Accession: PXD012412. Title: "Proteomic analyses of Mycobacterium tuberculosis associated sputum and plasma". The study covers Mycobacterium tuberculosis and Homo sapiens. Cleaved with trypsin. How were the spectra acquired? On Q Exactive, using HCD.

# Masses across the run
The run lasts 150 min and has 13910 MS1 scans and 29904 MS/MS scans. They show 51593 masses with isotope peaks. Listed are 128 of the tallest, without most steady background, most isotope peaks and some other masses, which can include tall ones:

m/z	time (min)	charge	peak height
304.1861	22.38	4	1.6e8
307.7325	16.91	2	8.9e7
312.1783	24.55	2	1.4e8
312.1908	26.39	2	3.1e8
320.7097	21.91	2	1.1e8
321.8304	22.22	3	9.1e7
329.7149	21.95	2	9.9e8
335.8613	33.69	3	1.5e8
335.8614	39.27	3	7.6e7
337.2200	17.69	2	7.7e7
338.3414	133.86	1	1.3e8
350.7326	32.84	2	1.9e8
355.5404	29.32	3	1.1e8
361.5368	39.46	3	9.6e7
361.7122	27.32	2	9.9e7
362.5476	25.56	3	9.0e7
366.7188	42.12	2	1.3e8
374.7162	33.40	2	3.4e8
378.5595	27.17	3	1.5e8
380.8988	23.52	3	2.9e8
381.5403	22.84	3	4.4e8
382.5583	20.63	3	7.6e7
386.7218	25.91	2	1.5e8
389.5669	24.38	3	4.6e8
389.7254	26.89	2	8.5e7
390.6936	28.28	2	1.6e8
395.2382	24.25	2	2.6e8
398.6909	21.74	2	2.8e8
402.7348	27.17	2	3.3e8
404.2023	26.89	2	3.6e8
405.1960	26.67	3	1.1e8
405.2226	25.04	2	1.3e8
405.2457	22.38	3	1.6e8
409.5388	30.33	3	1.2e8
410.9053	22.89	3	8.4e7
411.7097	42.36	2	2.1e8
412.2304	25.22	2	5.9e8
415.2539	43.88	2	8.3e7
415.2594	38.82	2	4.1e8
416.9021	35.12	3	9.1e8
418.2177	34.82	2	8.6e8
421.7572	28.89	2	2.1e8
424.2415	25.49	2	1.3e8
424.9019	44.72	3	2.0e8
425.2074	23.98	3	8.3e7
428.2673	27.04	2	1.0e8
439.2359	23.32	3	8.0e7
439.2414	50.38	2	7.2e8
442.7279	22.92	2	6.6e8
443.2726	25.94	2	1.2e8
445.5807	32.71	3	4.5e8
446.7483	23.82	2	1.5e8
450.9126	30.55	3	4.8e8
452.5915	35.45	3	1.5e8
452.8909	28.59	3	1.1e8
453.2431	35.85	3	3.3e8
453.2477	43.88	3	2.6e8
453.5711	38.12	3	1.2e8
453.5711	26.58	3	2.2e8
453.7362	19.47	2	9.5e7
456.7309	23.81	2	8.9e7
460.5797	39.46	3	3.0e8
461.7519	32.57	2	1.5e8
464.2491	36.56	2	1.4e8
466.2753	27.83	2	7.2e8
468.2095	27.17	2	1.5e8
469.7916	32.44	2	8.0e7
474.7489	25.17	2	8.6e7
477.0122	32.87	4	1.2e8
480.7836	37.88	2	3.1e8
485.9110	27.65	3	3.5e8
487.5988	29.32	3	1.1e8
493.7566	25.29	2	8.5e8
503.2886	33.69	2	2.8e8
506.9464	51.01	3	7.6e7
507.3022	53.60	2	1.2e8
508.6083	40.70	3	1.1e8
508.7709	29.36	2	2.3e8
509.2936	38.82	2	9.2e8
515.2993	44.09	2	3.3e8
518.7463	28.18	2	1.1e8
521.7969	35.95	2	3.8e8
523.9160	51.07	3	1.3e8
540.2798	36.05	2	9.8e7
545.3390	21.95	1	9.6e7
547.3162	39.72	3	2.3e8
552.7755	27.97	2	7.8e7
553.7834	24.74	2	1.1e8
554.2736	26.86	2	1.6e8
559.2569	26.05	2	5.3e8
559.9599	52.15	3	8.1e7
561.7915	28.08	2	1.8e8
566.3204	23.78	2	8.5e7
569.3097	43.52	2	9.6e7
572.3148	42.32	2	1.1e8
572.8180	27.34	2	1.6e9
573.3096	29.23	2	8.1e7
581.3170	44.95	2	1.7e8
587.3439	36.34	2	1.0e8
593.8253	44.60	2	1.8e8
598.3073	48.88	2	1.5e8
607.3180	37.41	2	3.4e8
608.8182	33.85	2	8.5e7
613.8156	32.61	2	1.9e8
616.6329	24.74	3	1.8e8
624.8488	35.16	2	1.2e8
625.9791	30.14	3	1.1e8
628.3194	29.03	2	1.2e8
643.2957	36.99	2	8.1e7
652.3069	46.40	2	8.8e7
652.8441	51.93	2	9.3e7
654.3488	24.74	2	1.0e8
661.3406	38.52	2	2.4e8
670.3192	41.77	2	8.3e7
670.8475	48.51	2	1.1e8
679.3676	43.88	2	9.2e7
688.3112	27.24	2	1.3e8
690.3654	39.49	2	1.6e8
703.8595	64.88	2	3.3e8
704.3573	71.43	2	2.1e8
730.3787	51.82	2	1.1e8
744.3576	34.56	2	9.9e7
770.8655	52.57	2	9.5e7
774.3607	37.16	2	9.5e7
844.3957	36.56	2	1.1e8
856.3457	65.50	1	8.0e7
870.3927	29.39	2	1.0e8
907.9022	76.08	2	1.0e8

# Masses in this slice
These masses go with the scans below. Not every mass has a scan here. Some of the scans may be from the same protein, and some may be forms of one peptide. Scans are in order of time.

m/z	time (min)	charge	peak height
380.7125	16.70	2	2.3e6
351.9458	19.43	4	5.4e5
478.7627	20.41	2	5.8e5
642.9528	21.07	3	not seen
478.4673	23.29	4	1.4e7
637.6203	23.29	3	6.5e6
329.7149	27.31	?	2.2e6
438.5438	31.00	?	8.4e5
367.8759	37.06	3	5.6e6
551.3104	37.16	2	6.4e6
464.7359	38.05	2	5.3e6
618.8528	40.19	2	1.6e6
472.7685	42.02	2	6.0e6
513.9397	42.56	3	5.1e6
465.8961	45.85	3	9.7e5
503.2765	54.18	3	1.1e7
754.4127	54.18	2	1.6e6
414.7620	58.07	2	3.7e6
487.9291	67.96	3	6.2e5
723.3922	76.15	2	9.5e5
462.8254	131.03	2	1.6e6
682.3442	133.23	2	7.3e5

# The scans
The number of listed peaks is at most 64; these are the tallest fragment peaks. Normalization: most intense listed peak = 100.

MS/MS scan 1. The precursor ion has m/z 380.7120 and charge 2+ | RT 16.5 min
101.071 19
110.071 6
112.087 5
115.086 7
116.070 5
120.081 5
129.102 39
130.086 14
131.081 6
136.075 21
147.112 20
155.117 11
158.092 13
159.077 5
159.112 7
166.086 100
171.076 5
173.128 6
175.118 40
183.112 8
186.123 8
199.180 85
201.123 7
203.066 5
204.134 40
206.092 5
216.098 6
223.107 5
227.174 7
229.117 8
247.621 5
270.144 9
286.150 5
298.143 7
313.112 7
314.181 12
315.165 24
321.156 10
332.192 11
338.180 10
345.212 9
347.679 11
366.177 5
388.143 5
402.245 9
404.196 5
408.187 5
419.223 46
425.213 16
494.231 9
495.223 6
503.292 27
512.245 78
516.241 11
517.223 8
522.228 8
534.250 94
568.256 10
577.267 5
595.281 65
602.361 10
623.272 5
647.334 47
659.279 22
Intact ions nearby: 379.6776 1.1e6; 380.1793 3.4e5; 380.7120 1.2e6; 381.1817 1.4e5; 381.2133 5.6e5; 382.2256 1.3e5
Peptide candidates:
#1 LLDSQGK - confident
Source protein: BPI fold-containing family B member 1 (BPIFB1, Q8TDL5) (or a close relative)
Assignments: {"imm Q": 101.071, "y1-H2O": 129.102, "y1-NH3": 130.086, "y1": 147.112, "y2-H2O": 186.123, "a2": 199.180, "y2": 204.134, "b2": 227.174, "y3-H2O": 314.181, "y3-NH3": 315.165, "y3": 332.192, "int DSQG": 388.143, "y4": 419.223, "y5-H2O": 516.241, "y5-NH3": 517.223, "y5": 534.250, "y6": 647.334}

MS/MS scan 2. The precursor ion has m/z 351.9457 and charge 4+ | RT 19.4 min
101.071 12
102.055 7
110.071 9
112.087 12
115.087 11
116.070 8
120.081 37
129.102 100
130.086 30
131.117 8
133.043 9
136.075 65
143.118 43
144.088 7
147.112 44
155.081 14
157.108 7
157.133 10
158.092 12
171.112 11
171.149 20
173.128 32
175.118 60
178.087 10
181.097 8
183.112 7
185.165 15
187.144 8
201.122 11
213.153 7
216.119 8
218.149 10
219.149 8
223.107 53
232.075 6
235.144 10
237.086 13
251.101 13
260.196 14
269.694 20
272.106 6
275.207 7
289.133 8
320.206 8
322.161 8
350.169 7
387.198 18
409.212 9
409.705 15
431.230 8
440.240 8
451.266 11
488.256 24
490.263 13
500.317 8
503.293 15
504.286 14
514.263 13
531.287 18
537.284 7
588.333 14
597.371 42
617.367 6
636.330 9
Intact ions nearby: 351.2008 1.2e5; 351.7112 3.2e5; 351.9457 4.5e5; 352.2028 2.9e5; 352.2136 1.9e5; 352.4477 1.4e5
Peptide candidates:
#1 SYVVAC(cam)KPPQKK - confident
Source protein: Ribonuclease 7 (RNASE7, Q9H1E1)
Assignments: {"imm Q": 101.071, "y1-H2O": 129.102, "y1-NH3": 130.086, "imm C(cam)": 133.043, "imm Y": 136.075, "y1": 147.112, "a2": 223.107, "b2": 251.101, "y2": 275.207, "b3": 350.169, "b4-H2O": 431.230, "int KPPQ": 451.266, "y4": 500.317, "y5": 597.371}

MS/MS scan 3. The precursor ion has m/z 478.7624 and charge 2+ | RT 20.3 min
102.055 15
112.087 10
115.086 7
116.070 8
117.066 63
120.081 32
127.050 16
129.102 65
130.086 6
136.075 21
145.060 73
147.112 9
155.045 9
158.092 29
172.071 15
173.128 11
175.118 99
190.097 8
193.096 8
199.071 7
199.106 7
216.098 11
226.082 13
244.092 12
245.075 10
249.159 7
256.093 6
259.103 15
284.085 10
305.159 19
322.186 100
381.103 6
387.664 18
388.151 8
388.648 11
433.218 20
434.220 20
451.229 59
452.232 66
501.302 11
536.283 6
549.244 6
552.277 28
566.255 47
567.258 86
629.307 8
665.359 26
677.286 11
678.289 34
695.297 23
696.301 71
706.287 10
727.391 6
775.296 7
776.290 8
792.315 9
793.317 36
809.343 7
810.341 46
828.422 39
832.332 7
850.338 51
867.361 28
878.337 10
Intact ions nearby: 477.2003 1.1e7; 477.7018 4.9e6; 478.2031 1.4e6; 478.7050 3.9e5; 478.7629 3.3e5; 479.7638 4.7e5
Peptide candidates:
#1 KYLP(ox)TYR - likely
Source protein: Myeloperoxidase (MPO, P05164), if the peptide is right
Assignments: {"imm R-NH3": 112.087, "imm Y": 136.075, "y1-NH3": 158.092, "y1": 175.118, "y4": 552.277, "y5": 665.359, "y6": 828.422}

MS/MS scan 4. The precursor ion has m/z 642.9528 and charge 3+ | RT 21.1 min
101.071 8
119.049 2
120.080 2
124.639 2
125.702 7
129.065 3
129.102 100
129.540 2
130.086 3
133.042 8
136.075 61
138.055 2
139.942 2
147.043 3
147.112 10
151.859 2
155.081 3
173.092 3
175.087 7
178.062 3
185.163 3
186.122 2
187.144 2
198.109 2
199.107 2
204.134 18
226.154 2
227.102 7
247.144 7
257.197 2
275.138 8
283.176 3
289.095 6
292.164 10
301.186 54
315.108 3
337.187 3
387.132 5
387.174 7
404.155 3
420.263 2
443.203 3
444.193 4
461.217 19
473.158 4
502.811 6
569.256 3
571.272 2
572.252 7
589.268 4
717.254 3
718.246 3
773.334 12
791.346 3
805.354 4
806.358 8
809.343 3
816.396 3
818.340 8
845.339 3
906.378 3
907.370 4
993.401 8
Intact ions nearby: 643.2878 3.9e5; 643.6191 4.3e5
Peptide candidates:
#1 YKKPEC(cam)QSDW(ox)QC(cam)PGK - probable
Source protein: Antileukoproteinase (SLPI, P03973)
Assignments: {"imm Q": 101.071, "y1-H2O": 129.102, "y1-NH3": 130.086, "imm C(cam)": 133.042, "imm Y": 136.075, "y1": 147.112, "int PG": 155.081, "y2-H2O": 186.122, "int PE-CO": 199.107, "y2": 204.134, "int KP": 226.154, "int PE": 227.102, "int KK": 257.197, "b2-NH3": 275.138, "y3-H2O": 283.176, "int C(cam)Q": 289.095, "b2": 292.164, "y3": 301.186, "int PEC(cam)": 387.132, "b3": 420.263, "y4-H2O": 443.203, "y4-NH3": 444.193, "y4": 461.217, "y5-NH3": 572.252, "y5": 589.268, "y6": 791.346, "y13-H2O^2": 809.343, "y13^2": 818.340, "y7": 906.378, "y8": 993.401}

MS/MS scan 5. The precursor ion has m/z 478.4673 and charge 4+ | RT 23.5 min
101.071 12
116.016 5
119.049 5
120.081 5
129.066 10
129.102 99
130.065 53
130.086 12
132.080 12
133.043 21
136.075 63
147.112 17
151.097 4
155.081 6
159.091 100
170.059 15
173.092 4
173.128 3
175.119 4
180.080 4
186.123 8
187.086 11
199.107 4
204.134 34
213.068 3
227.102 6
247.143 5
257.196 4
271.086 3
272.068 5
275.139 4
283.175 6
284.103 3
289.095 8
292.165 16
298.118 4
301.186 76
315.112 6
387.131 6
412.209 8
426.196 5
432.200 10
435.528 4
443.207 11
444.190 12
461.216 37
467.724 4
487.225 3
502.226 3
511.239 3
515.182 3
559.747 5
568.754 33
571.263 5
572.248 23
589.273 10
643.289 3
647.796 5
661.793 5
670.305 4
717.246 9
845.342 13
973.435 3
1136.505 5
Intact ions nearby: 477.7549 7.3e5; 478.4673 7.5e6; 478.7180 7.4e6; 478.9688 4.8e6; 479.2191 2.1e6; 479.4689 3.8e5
Compared with scan 4, the neutral mass is about 16.00 Da lighter. Recurring here: scan 4's b2, y1, y2, y3, y4 and y5.
Peptide candidates:
#1 YKKPEC(cam)QSDWQC(cam)PGK - confident
Source protein: Antileukoproteinase (SLPI, P03973)
Assignments: {"imm Q": 101.071, "y1-H2O": 129.102, "y1-NH3": 130.086, "imm C(cam)": 133.043, "imm Y": 136.075, "y1": 147.112, "y3^2": 151.097, "int PG": 155.081, "imm W": 159.091, "y2-H2O": 186.123, "int PE-CO": 199.107, "y2": 204.134, "int PE": 227.102, "int KK": 257.196, "b2-NH3": 275.139, "y3-H2O": 283.175, "int C(cam)Q": 289.095, "b2": 292.165, "y3": 301.186, "int C(cam)PG": 315.112, "int PEC(cam)": 387.131, "y4-H2O": 443.207, "y4-NH3": 444.190, "y4": 461.216, "b7^2": 467.724, "b8^2": 511.239, "b9-H2O^2": 559.747, "b9^2": 568.754, "y5-NH3": 572.248, "y5": 589.273, "b10^2": 661.793, "int PEC(cam)QSD": 717.246, "b9": 1136.505}

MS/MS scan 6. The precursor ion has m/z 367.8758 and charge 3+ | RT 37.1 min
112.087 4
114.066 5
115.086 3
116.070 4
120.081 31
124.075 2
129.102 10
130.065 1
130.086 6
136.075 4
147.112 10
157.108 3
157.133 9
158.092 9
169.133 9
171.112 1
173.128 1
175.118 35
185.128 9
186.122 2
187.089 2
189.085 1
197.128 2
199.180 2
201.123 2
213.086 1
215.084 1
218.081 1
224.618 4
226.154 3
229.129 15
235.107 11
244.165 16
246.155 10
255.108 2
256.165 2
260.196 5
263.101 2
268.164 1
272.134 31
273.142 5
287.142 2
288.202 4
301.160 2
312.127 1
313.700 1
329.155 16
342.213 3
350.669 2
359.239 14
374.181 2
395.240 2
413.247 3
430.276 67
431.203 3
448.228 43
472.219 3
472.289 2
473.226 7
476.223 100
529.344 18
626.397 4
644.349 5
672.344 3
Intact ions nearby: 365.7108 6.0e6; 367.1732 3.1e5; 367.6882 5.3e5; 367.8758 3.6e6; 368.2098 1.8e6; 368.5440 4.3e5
Peptide candidates:
#1 RN(deam)GFPVALAR - probable
Source protein: Myeloperoxidase (MPO, P05164)
Assignments: {"imm R-NH3": 112.087, "imm F": 120.081, "y1-H2O": 157.108, "int AL-CO": 157.133, "y1-NH3": 158.092, "int PV-CO": 169.133, "int VA": 171.112, "y1": 175.118, "int AL": 185.128, "int PV": 197.128, "y2-NH3": 229.129, "y2": 246.155, "b2-NH3": 255.108, "int ALA": 256.165, "int PVA": 268.164, "b2": 272.134, "b5^2": 287.142, "a3": 301.160, "b3-NH3": 312.127, "y6^2": 313.700, "b3": 329.155, "y3-NH3": 342.213, "y3": 359.239, "y4-NH3": 413.247, "y4": 430.276, "a4": 448.228, "b4": 476.223, "y5": 529.344, "y6": 626.397, "a6": 644.349, "b6": 672.344}

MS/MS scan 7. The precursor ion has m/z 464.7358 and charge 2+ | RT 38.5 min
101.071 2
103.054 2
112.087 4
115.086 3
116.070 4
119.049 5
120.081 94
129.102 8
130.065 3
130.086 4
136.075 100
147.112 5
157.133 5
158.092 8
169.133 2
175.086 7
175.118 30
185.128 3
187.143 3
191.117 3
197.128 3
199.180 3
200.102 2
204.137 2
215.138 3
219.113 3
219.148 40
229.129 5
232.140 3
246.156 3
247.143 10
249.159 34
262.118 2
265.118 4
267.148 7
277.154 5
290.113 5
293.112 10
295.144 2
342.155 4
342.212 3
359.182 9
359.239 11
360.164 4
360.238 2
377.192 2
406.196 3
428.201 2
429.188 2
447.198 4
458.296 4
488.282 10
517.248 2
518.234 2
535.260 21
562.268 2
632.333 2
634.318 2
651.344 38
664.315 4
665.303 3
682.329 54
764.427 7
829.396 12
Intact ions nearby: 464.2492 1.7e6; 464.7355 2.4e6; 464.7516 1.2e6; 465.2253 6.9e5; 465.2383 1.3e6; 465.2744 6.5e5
Peptide candidates:
#1 VFFASW(ox)R - likely
Source protein: Myeloperoxidase (MPO, P05164), if the peptide is right
Assignments: {"imm R-NH3": 112.087, "imm F": 120.081, "y1-NH3": 158.092, "y1": 175.118, "int FA-CO": 191.117, "int FA": 219.113, "a2": 219.148, "b2": 247.143, "int SW(ox)-CO": 262.118, "int FF-CO": 267.148, "int SW(ox)": 290.113, "int FF": 295.144, "y2-H2O": 359.182, "y2-NH3": 360.164, "y2": 377.192, "y6-H2O^2": 406.196, "y3-NH3": 447.198, "y4-H2O": 517.248, "y4-NH3": 518.234, "y4": 535.260, "y5-H2O": 664.315, "y5-NH3": 665.303, "y5": 682.329, "y6": 829.396}

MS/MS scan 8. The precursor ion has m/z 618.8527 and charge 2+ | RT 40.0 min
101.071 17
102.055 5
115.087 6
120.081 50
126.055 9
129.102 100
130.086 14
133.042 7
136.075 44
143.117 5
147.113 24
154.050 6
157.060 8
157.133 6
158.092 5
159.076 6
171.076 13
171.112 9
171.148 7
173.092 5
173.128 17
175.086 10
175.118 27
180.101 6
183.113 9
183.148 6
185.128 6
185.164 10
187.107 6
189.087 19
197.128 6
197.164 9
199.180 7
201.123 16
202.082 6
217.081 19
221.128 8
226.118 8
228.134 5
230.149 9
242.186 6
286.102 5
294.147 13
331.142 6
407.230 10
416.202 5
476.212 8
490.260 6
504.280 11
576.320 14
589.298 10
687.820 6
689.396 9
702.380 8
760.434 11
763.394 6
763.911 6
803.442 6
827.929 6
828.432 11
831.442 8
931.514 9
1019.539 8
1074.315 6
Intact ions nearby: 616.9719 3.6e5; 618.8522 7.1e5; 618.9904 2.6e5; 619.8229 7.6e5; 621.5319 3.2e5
Peptide candidates:
#1 KLSSW(ox)VLLM(ox)K - unlikely
Source protein: Alpha-1-antitrypsin (SERPINA1, P01009), if the peptide is right
Assignments: {"y1-H2O": 129.102, "y1-NH3": 130.086, "y1": 147.113, "y2-CH4SO": 230.149, "b2": 242.186, "y2": 294.147, "y3": 407.230}

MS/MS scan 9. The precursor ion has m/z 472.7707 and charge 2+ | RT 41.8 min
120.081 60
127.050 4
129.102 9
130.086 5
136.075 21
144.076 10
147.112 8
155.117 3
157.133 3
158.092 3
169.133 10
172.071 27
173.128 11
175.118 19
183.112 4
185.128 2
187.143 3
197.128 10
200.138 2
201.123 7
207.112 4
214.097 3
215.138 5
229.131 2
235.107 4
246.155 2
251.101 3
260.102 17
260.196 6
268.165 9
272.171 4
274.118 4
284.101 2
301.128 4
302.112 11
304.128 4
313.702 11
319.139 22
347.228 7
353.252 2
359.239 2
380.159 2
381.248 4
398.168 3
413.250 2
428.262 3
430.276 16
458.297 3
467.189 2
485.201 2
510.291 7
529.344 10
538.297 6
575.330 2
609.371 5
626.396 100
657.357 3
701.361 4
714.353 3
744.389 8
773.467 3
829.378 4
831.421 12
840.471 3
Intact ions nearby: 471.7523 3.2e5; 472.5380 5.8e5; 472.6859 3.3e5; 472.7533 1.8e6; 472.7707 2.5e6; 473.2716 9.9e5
Relative to scan 6, the neutral mass is about 157.08 Da lighter. The peaks in common include scan 6's y1, y2, y3, y4, y5, y6 and y6^2. Shifted by that mass: that scan's b3 to 172.071 (b2 here), b4 to 319.139 (b3 here).
Peptide candidates:
#1 NGFPVALAR - probable
Source protein: Myeloperoxidase (MPO, P05164)
Assignments: {"imm F": 120.081, "a2": 144.076, "int AL-CO": 157.133, "y1-NH3": 158.092, "int PV-CO": 169.133, "b2": 172.071, "y1": 175.118, "int AL": 185.128, "int PV": 197.128, "y2-NH3": 229.131, "y2": 246.155, "int PVA": 268.165, "b3-H2O": 301.128, "b3-NH3": 302.112, "y6^2": 313.702, "b3": 319.139, "y3": 359.239, "int PVAL": 381.248, "y4-NH3": 413.250, "y4": 430.276, "y5": 529.344, "y6-NH3": 609.371, "y6": 626.396, "y7": 773.467}

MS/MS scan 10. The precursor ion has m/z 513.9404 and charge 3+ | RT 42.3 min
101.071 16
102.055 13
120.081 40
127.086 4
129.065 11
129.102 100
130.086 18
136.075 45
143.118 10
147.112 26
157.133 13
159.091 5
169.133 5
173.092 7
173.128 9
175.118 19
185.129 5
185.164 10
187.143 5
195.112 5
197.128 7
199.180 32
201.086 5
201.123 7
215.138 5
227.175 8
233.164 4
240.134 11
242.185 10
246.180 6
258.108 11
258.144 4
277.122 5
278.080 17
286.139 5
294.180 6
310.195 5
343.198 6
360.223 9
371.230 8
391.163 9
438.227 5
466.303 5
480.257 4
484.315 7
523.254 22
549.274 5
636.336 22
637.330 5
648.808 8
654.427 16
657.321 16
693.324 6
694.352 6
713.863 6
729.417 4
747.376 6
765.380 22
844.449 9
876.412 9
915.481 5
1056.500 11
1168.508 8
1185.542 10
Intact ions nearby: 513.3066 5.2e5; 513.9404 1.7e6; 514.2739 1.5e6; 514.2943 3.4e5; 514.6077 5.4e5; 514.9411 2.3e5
Peptide candidates:
#1 LLKEYQELM(diox)NVK - probable
Source protein: Keratin, type II cytoskeletal 6C (KRT6C, P48668) (or a close relative), a common contaminant
Assignments: {"imm Q": 101.071, "imm E": 102.055, "y1-H2O": 129.102, "y1-NH3": 130.086, "imm Y": 136.075, "y1": 147.112, "b3-H2O^2": 169.133, "a2": 199.180, "b2": 227.175, "int KE-H2O": 240.134, "int LK": 242.185, "y2": 246.180, "int QE": 258.108, "int KE": 258.144, "int LM(diox)": 277.122, "int M(diox)N": 278.080, "y3-NH3": 343.198, "y3": 360.223, "int LKE": 371.230, "int LM(diox)N": 391.163, "b4-H2O": 466.303, "b4": 484.315, "y4": 523.254, "y5": 636.336, "y10-NH3^2": 648.808, "y10^2": 657.321, "y11^2": 713.863, "y6-H2O": 747.376, "y6": 765.380, "y7-NH3": 876.412, "y8": 1056.500, "y9-NH3": 1168.508, "y9": 1185.542}

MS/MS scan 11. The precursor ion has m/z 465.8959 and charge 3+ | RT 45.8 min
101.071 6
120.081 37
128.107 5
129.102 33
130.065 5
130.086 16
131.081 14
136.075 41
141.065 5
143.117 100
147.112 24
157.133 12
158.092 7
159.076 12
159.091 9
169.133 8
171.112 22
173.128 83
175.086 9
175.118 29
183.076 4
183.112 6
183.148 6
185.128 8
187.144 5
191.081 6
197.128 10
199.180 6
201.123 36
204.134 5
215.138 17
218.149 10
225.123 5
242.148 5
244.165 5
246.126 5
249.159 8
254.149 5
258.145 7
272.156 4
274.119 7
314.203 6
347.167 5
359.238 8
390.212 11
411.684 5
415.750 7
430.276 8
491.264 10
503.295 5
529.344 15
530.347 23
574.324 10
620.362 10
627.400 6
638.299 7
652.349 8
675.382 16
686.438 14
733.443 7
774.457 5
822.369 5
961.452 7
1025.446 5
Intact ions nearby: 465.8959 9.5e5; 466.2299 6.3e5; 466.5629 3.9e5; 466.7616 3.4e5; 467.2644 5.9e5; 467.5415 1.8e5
Peptide candidates:
#1 GISLANW(ox)M(ox)C(cam)LAK - likely
Source protein: Lysozyme C (LYZ, P61626), if the peptide is right
Assignments: {"y1-H2O": 129.102, "y1-NH3": 130.086, "a2": 143.117, "y1": 147.112, "imm W": 159.091, "b2": 171.112, "y2-NH3": 201.123, "y2": 218.149, "b3": 258.145, "y3-NH3": 314.203, "y4": 491.264, "y5": 638.299, "y8-CH4SO": 961.452, "y8": 1025.446}

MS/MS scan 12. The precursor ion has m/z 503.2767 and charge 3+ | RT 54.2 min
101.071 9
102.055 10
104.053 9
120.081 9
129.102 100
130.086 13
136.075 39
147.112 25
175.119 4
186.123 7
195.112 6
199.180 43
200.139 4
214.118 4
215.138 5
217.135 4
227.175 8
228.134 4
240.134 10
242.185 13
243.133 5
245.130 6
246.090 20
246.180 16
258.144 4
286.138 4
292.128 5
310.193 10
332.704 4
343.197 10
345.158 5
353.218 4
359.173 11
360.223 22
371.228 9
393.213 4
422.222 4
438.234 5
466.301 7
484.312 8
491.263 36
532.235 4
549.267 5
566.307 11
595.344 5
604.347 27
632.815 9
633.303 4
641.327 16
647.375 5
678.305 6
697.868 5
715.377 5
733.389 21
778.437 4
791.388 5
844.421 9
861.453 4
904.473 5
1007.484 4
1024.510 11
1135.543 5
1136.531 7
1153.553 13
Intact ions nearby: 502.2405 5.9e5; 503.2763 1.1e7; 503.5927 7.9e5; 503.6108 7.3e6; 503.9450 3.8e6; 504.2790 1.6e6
Against scan 10, this peptide measures about 31.99 Da lighter. Recurring here: scan 10's b2, b4, y1, y2 and y3. Shifted by that mass: scan 10's y4 to 491.263, y5 to 604.347, y6 to 733.389, y8 to 1024.510, y9 to 1153.553.
Peptide candidates:
#1 LLKEYQELMNVK - confident
Source protein: Keratin, type II cytoskeletal 6C (KRT6C, P48668) (or a close relative), a common contaminant
Assignments: {"imm Q": 101.071, "imm E": 102.055, "imm M": 104.053, "y1-H2O": 129.102, "y1-NH3": 130.086, "imm Y": 136.075, "y1": 147.112, "int NV-CO": 186.123, "a2": 199.180, "int NV": 214.118, "int EL-CO": 215.138, "int LM-CO": 217.135, "b2": 227.175, "int KE-H2O": 240.134, "int LK": 242.185, "int EL": 243.133, "int LM": 245.130, "int MN": 246.090, "y2": 246.180, "int KE": 258.144, "int YQ": 292.128, "y3-NH3": 343.197, "int MNV": 345.158, "int LKE-H2O": 353.218, "int LMN": 359.173, "y3": 360.223, "int LKE": 371.228, "y7-H2O^2": 422.222, "b4-H2O": 466.301, "b4": 484.312, "y4": 491.263, "int KEYQ": 549.267, "y5": 604.347, "y10-NH3^2": 632.815, "y10^2": 641.327, "b5": 647.375, "y11^2": 697.868, "y6-H2O": 715.377, "y6": 733.389, "y7-NH3": 844.421, "y7": 861.453, "b7": 904.473, "y8-NH3": 1007.484, "y8": 1024.510, "y9-H2O": 1135.543, "y9-NH3": 1136.531, "y9": 1153.553}

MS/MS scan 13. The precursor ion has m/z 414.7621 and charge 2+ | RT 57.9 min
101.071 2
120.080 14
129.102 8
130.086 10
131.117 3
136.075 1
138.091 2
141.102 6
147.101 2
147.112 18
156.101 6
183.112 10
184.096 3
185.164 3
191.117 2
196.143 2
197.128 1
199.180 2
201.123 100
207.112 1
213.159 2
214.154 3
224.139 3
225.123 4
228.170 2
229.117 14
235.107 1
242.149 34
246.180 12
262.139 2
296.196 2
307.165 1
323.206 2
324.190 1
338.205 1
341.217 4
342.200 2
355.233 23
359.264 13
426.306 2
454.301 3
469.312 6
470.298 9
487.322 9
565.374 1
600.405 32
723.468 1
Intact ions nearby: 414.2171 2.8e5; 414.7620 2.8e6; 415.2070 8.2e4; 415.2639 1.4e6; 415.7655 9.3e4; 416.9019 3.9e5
Peptide candidates:
#1 DLLQLVK - probable
Source protein: BPI fold-containing family B member 1 (BPIFB1, Q8TDL5) (or a close relative)
Assignments: {"imm Q": 101.071, "y1-H2O": 129.102, "y1-NH3": 130.086, "y1": 147.112, "int LV-CO": 185.164, "a2": 201.123, "int LV": 213.159, "int LQ-CO": 214.154, "y2-H2O": 228.170, "b2": 229.117, "int LQ": 242.149, "y2": 246.180, "b3-H2O": 324.190, "int QLV": 341.217, "b3": 342.200, "int LLQ": 355.233, "y3": 359.264, "int LQLV": 454.301, "y4-H2O": 469.312, "y4-NH3": 470.298, "y4": 487.322, "y5": 600.405}

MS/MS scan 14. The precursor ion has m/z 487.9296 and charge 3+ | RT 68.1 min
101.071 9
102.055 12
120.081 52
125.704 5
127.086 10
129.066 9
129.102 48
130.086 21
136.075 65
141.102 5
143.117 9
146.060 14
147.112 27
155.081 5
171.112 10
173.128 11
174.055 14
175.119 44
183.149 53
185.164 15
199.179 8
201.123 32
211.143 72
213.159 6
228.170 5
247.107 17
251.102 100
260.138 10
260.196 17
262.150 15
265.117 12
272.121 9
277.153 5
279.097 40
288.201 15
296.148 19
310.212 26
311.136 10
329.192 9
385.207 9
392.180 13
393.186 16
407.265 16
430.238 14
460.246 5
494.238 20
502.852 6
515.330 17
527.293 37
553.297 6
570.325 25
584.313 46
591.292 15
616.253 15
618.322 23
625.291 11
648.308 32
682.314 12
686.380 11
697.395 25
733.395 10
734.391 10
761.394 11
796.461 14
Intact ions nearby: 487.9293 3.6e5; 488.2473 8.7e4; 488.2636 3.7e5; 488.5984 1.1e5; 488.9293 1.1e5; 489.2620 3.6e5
Peptide candidates:
#1 DYLPLVLGPTAM(ox)R - confident
Source protein: Myeloperoxidase (MPO, P05164)
Assignments: {"imm Y": 136.075, "y1": 175.119, "a2": 251.102, "b2": 279.097, "y5^2": 296.148, "int PLV": 310.212, "y3-CH4SO": 329.192, "b3": 392.180, "y3": 393.186, "y4-CH4SO": 430.238, "y4": 494.238, "y10-NH3^2": 527.293, "y6-CH4SO": 584.313, "y5": 591.292, "y6": 648.308, "y7-CH4SO": 697.395, "y7": 761.394, "b7-H2O": 796.461}

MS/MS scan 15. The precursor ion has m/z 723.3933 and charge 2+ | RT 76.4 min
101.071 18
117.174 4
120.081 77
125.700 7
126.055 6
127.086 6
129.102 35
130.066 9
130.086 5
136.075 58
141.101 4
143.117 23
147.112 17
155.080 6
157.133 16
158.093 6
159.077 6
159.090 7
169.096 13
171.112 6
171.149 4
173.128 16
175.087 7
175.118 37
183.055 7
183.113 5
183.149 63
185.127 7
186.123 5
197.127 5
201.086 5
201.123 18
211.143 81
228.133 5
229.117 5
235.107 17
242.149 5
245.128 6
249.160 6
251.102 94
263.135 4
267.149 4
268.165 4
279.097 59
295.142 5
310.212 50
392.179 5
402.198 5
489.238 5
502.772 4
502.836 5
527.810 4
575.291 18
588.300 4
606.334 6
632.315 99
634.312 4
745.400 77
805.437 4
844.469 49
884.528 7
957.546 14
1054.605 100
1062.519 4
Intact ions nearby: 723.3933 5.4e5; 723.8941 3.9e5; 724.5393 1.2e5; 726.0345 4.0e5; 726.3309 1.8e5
Against scan 14, the neutral mass is about 15.99 Da lighter. Recurring here: that scan's b2, b3 and y1. Shifted by that mass: scan 14's y5 to 575.291, y6 to 632.315, y7 to 745.400.
Peptide candidates:
#1 DYLPLVLGPTAMR - confident
Source protein: Myeloperoxidase (MPO, P05164)
Assignments: {"int GP-CO": 127.086, "imm Y": 136.075, "int LG-CO": 143.117, "int GP": 155.080, "y1-NH3": 158.093, "int LG": 171.112, "y1": 175.118, "int LP-CO": 183.149, "int LP": 211.143, "a2": 251.102, "int LGP": 268.165, "b2": 279.097, "int PLV": 310.212, "b3": 392.179, "b4": 489.238, "y10^2": 527.810, "y5": 575.291, "y6": 632.315, "y7": 745.400, "y8": 844.469, "y9": 957.546, "y10": 1054.605}

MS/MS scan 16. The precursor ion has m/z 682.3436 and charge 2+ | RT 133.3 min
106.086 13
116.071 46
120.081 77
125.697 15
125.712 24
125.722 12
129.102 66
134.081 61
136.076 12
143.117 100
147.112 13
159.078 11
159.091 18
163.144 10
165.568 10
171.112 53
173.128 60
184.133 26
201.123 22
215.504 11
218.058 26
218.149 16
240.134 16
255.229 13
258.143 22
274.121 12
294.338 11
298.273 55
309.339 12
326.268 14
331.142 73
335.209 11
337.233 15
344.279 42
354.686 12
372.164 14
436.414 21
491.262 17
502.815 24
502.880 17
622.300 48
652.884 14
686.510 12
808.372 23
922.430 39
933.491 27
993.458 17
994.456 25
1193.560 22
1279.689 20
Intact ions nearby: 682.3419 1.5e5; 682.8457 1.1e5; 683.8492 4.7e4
Peptide candidates:
#1 GISLANWMC(cam)LAK - confident
Source protein: Lysozyme C (LYZ, P61626)
Assignments: {"y1-H2O": 129.102, "a2": 143.117, "y1": 147.112, "imm W": 159.091, "b2": 171.112, "y2-NH3": 201.123, "y2": 218.149, "b3-H2O": 240.134, "b3": 258.143, "int ANW": 372.164, "y4": 491.262, "y5": 622.300, "y6": 808.372, "y7": 922.430, "y8": 993.458}

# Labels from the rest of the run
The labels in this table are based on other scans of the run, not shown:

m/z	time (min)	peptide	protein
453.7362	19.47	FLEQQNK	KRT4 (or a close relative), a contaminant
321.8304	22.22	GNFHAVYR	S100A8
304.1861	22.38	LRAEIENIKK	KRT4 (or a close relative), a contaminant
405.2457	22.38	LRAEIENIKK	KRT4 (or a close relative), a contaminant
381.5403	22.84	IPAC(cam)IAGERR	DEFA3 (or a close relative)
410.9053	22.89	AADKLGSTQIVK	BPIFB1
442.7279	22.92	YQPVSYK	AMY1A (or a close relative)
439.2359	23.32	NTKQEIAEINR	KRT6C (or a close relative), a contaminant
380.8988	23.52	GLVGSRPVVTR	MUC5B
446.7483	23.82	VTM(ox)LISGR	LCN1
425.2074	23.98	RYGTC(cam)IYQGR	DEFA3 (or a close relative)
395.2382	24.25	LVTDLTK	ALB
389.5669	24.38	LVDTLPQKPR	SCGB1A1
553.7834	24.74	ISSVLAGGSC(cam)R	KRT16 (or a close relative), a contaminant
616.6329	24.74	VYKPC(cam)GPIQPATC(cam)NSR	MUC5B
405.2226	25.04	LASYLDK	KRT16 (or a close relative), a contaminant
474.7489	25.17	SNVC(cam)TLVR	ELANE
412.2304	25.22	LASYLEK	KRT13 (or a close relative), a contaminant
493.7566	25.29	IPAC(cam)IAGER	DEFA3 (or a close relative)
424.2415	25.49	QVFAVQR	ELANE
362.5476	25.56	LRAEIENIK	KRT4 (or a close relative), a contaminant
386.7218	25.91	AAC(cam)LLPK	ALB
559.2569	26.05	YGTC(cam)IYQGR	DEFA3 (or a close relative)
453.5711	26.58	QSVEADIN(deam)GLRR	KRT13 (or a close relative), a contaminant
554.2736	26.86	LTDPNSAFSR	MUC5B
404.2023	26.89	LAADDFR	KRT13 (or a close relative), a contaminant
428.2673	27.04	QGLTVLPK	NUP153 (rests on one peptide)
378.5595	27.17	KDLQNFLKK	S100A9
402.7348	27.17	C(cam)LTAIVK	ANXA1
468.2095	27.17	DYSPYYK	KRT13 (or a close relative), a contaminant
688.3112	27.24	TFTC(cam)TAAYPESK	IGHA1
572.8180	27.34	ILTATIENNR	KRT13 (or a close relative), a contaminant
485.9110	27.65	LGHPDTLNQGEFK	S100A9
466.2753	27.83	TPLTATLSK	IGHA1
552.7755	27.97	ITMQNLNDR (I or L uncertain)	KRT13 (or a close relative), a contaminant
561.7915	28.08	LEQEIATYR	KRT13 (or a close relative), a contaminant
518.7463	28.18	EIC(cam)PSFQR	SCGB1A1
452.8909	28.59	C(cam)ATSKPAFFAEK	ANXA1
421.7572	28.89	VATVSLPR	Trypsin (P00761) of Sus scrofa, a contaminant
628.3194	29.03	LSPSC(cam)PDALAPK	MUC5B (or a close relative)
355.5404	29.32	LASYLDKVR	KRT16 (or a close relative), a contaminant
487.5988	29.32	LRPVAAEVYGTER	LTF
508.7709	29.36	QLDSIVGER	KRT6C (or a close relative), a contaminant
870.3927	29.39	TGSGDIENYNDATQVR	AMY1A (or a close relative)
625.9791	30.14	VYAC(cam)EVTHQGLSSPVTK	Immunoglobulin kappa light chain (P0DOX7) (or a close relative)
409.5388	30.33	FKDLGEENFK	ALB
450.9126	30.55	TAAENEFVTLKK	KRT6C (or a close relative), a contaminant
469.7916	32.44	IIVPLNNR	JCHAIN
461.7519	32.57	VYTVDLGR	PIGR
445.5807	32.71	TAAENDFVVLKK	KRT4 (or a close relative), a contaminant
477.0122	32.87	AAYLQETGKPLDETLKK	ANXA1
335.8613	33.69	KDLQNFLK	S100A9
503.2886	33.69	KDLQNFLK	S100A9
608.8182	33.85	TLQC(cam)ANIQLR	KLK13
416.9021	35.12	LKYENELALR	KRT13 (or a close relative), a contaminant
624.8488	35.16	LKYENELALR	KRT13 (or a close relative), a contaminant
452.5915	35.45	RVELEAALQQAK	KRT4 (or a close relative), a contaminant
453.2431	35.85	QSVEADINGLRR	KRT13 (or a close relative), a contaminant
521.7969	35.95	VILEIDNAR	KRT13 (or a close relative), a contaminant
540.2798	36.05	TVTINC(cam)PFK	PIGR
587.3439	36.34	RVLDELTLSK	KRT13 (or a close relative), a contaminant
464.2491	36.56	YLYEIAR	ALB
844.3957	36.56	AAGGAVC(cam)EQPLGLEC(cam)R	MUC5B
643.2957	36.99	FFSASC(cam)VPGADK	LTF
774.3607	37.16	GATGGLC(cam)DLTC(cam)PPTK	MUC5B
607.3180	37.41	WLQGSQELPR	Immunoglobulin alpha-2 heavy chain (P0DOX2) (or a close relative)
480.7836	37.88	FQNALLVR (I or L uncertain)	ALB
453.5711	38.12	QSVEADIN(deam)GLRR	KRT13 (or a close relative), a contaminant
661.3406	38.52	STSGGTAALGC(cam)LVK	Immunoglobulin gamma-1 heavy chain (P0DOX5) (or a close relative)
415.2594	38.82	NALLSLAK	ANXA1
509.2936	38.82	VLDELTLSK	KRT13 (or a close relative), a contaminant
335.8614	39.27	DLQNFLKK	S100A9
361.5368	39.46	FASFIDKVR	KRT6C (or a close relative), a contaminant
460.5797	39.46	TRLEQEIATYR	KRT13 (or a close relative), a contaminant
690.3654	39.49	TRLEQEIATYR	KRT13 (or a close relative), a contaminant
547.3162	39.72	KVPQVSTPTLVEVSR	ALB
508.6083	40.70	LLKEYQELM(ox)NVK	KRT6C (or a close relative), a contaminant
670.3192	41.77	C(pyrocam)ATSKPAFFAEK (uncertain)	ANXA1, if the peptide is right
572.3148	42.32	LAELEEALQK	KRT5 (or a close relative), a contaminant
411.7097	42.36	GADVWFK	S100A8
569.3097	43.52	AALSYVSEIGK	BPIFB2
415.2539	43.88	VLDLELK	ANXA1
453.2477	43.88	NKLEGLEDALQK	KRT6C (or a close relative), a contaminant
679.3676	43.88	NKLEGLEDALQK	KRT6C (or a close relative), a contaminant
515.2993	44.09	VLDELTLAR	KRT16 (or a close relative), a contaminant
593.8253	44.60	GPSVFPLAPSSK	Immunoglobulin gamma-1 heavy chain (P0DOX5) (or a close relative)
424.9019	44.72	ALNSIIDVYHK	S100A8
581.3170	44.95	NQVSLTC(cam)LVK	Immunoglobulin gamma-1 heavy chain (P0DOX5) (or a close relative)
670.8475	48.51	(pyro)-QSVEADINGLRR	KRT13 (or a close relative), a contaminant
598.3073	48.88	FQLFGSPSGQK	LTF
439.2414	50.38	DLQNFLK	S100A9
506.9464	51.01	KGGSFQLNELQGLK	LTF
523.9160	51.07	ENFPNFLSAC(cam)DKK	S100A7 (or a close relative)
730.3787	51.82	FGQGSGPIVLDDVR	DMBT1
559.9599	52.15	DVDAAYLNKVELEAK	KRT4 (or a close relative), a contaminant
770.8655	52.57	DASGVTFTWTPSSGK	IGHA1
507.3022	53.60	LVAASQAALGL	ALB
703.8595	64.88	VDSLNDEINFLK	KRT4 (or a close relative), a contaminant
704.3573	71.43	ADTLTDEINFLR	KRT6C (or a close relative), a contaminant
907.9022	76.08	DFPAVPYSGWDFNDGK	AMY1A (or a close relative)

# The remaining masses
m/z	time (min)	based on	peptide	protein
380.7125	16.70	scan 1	LLDSQGK	BPIFB1 (or a close relative)
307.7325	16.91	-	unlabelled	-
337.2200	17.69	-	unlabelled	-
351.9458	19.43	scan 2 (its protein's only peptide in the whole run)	SYVVAC(cam)KPPQKK	RNASE7 (rests on one peptide)
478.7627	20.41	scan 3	KYLP(ox)TYR (uncertain)	MPO, if the peptide is right
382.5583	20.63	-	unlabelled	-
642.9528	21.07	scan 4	YKKPEC(cam)QSDW(ox)QC(cam)PGK	SLPI
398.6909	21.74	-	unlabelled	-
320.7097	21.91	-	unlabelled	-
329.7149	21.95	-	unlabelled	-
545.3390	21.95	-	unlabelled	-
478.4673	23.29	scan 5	YKKPEC(cam)QSDWQC(cam)PGK	SLPI
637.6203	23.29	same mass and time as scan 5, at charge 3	YKKPEC(cam)QSDWQC(cam)PGK	SLPI
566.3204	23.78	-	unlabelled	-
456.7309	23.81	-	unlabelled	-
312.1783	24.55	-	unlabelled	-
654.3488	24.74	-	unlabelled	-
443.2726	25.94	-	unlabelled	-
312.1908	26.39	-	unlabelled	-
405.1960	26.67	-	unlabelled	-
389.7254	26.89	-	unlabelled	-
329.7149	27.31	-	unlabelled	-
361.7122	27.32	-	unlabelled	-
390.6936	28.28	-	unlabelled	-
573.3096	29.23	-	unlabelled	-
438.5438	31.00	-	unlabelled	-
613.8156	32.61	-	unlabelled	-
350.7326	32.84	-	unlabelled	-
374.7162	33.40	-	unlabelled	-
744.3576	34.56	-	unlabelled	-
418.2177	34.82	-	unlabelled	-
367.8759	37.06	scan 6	RN(deam)GFPVALAR	MPO
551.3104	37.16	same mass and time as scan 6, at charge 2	RN(deam)GFPVALAR	MPO
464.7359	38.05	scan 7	VFFASW(ox)R (uncertain)	MPO, if the peptide is right
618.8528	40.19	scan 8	KLSSW(ox)VLLM(ox)K (only a guess)	SERPINA1, if the peptide is right
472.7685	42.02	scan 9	NGFPVALAR	MPO
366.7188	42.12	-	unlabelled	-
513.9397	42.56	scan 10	LLKEYQELM(diox)NVK	KRT6C (or a close relative), a contaminant
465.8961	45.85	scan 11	GISLANW(ox)M(ox)C(cam)LAK (uncertain)	LYZ, if the peptide is right
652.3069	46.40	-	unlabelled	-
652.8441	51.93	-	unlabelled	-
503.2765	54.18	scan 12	LLKEYQELMNVK	KRT6C (or a close relative), a contaminant
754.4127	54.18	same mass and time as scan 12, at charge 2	LLKEYQELMNVK	KRT6C (or a close relative), a contaminant
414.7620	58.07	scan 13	DLLQLVK	BPIFB1 (or a close relative)
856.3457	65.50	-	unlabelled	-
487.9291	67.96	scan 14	DYLPLVLGPTAM(ox)R	MPO
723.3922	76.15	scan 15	DYLPLVLGPTAMR	MPO
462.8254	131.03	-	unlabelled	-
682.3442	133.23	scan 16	GISLANWMC(cam)LAK	LYZ
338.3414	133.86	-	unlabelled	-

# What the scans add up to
- Scans 1 and 13: 2 peptides of BPI fold-containing family B member 1 (BPIFB1, Q8TDL5). These scans cover residues 214-220 and 252-258 of its 484 residues. Each could also come from a close relative.
- Scans 6, 9, 14 and 15: 3 peptides of Myeloperoxidase (MPO, P05164). These scans cover residues 219-228 and 461-473 of its 745 residues. Scans 3 and 7 may belong here too.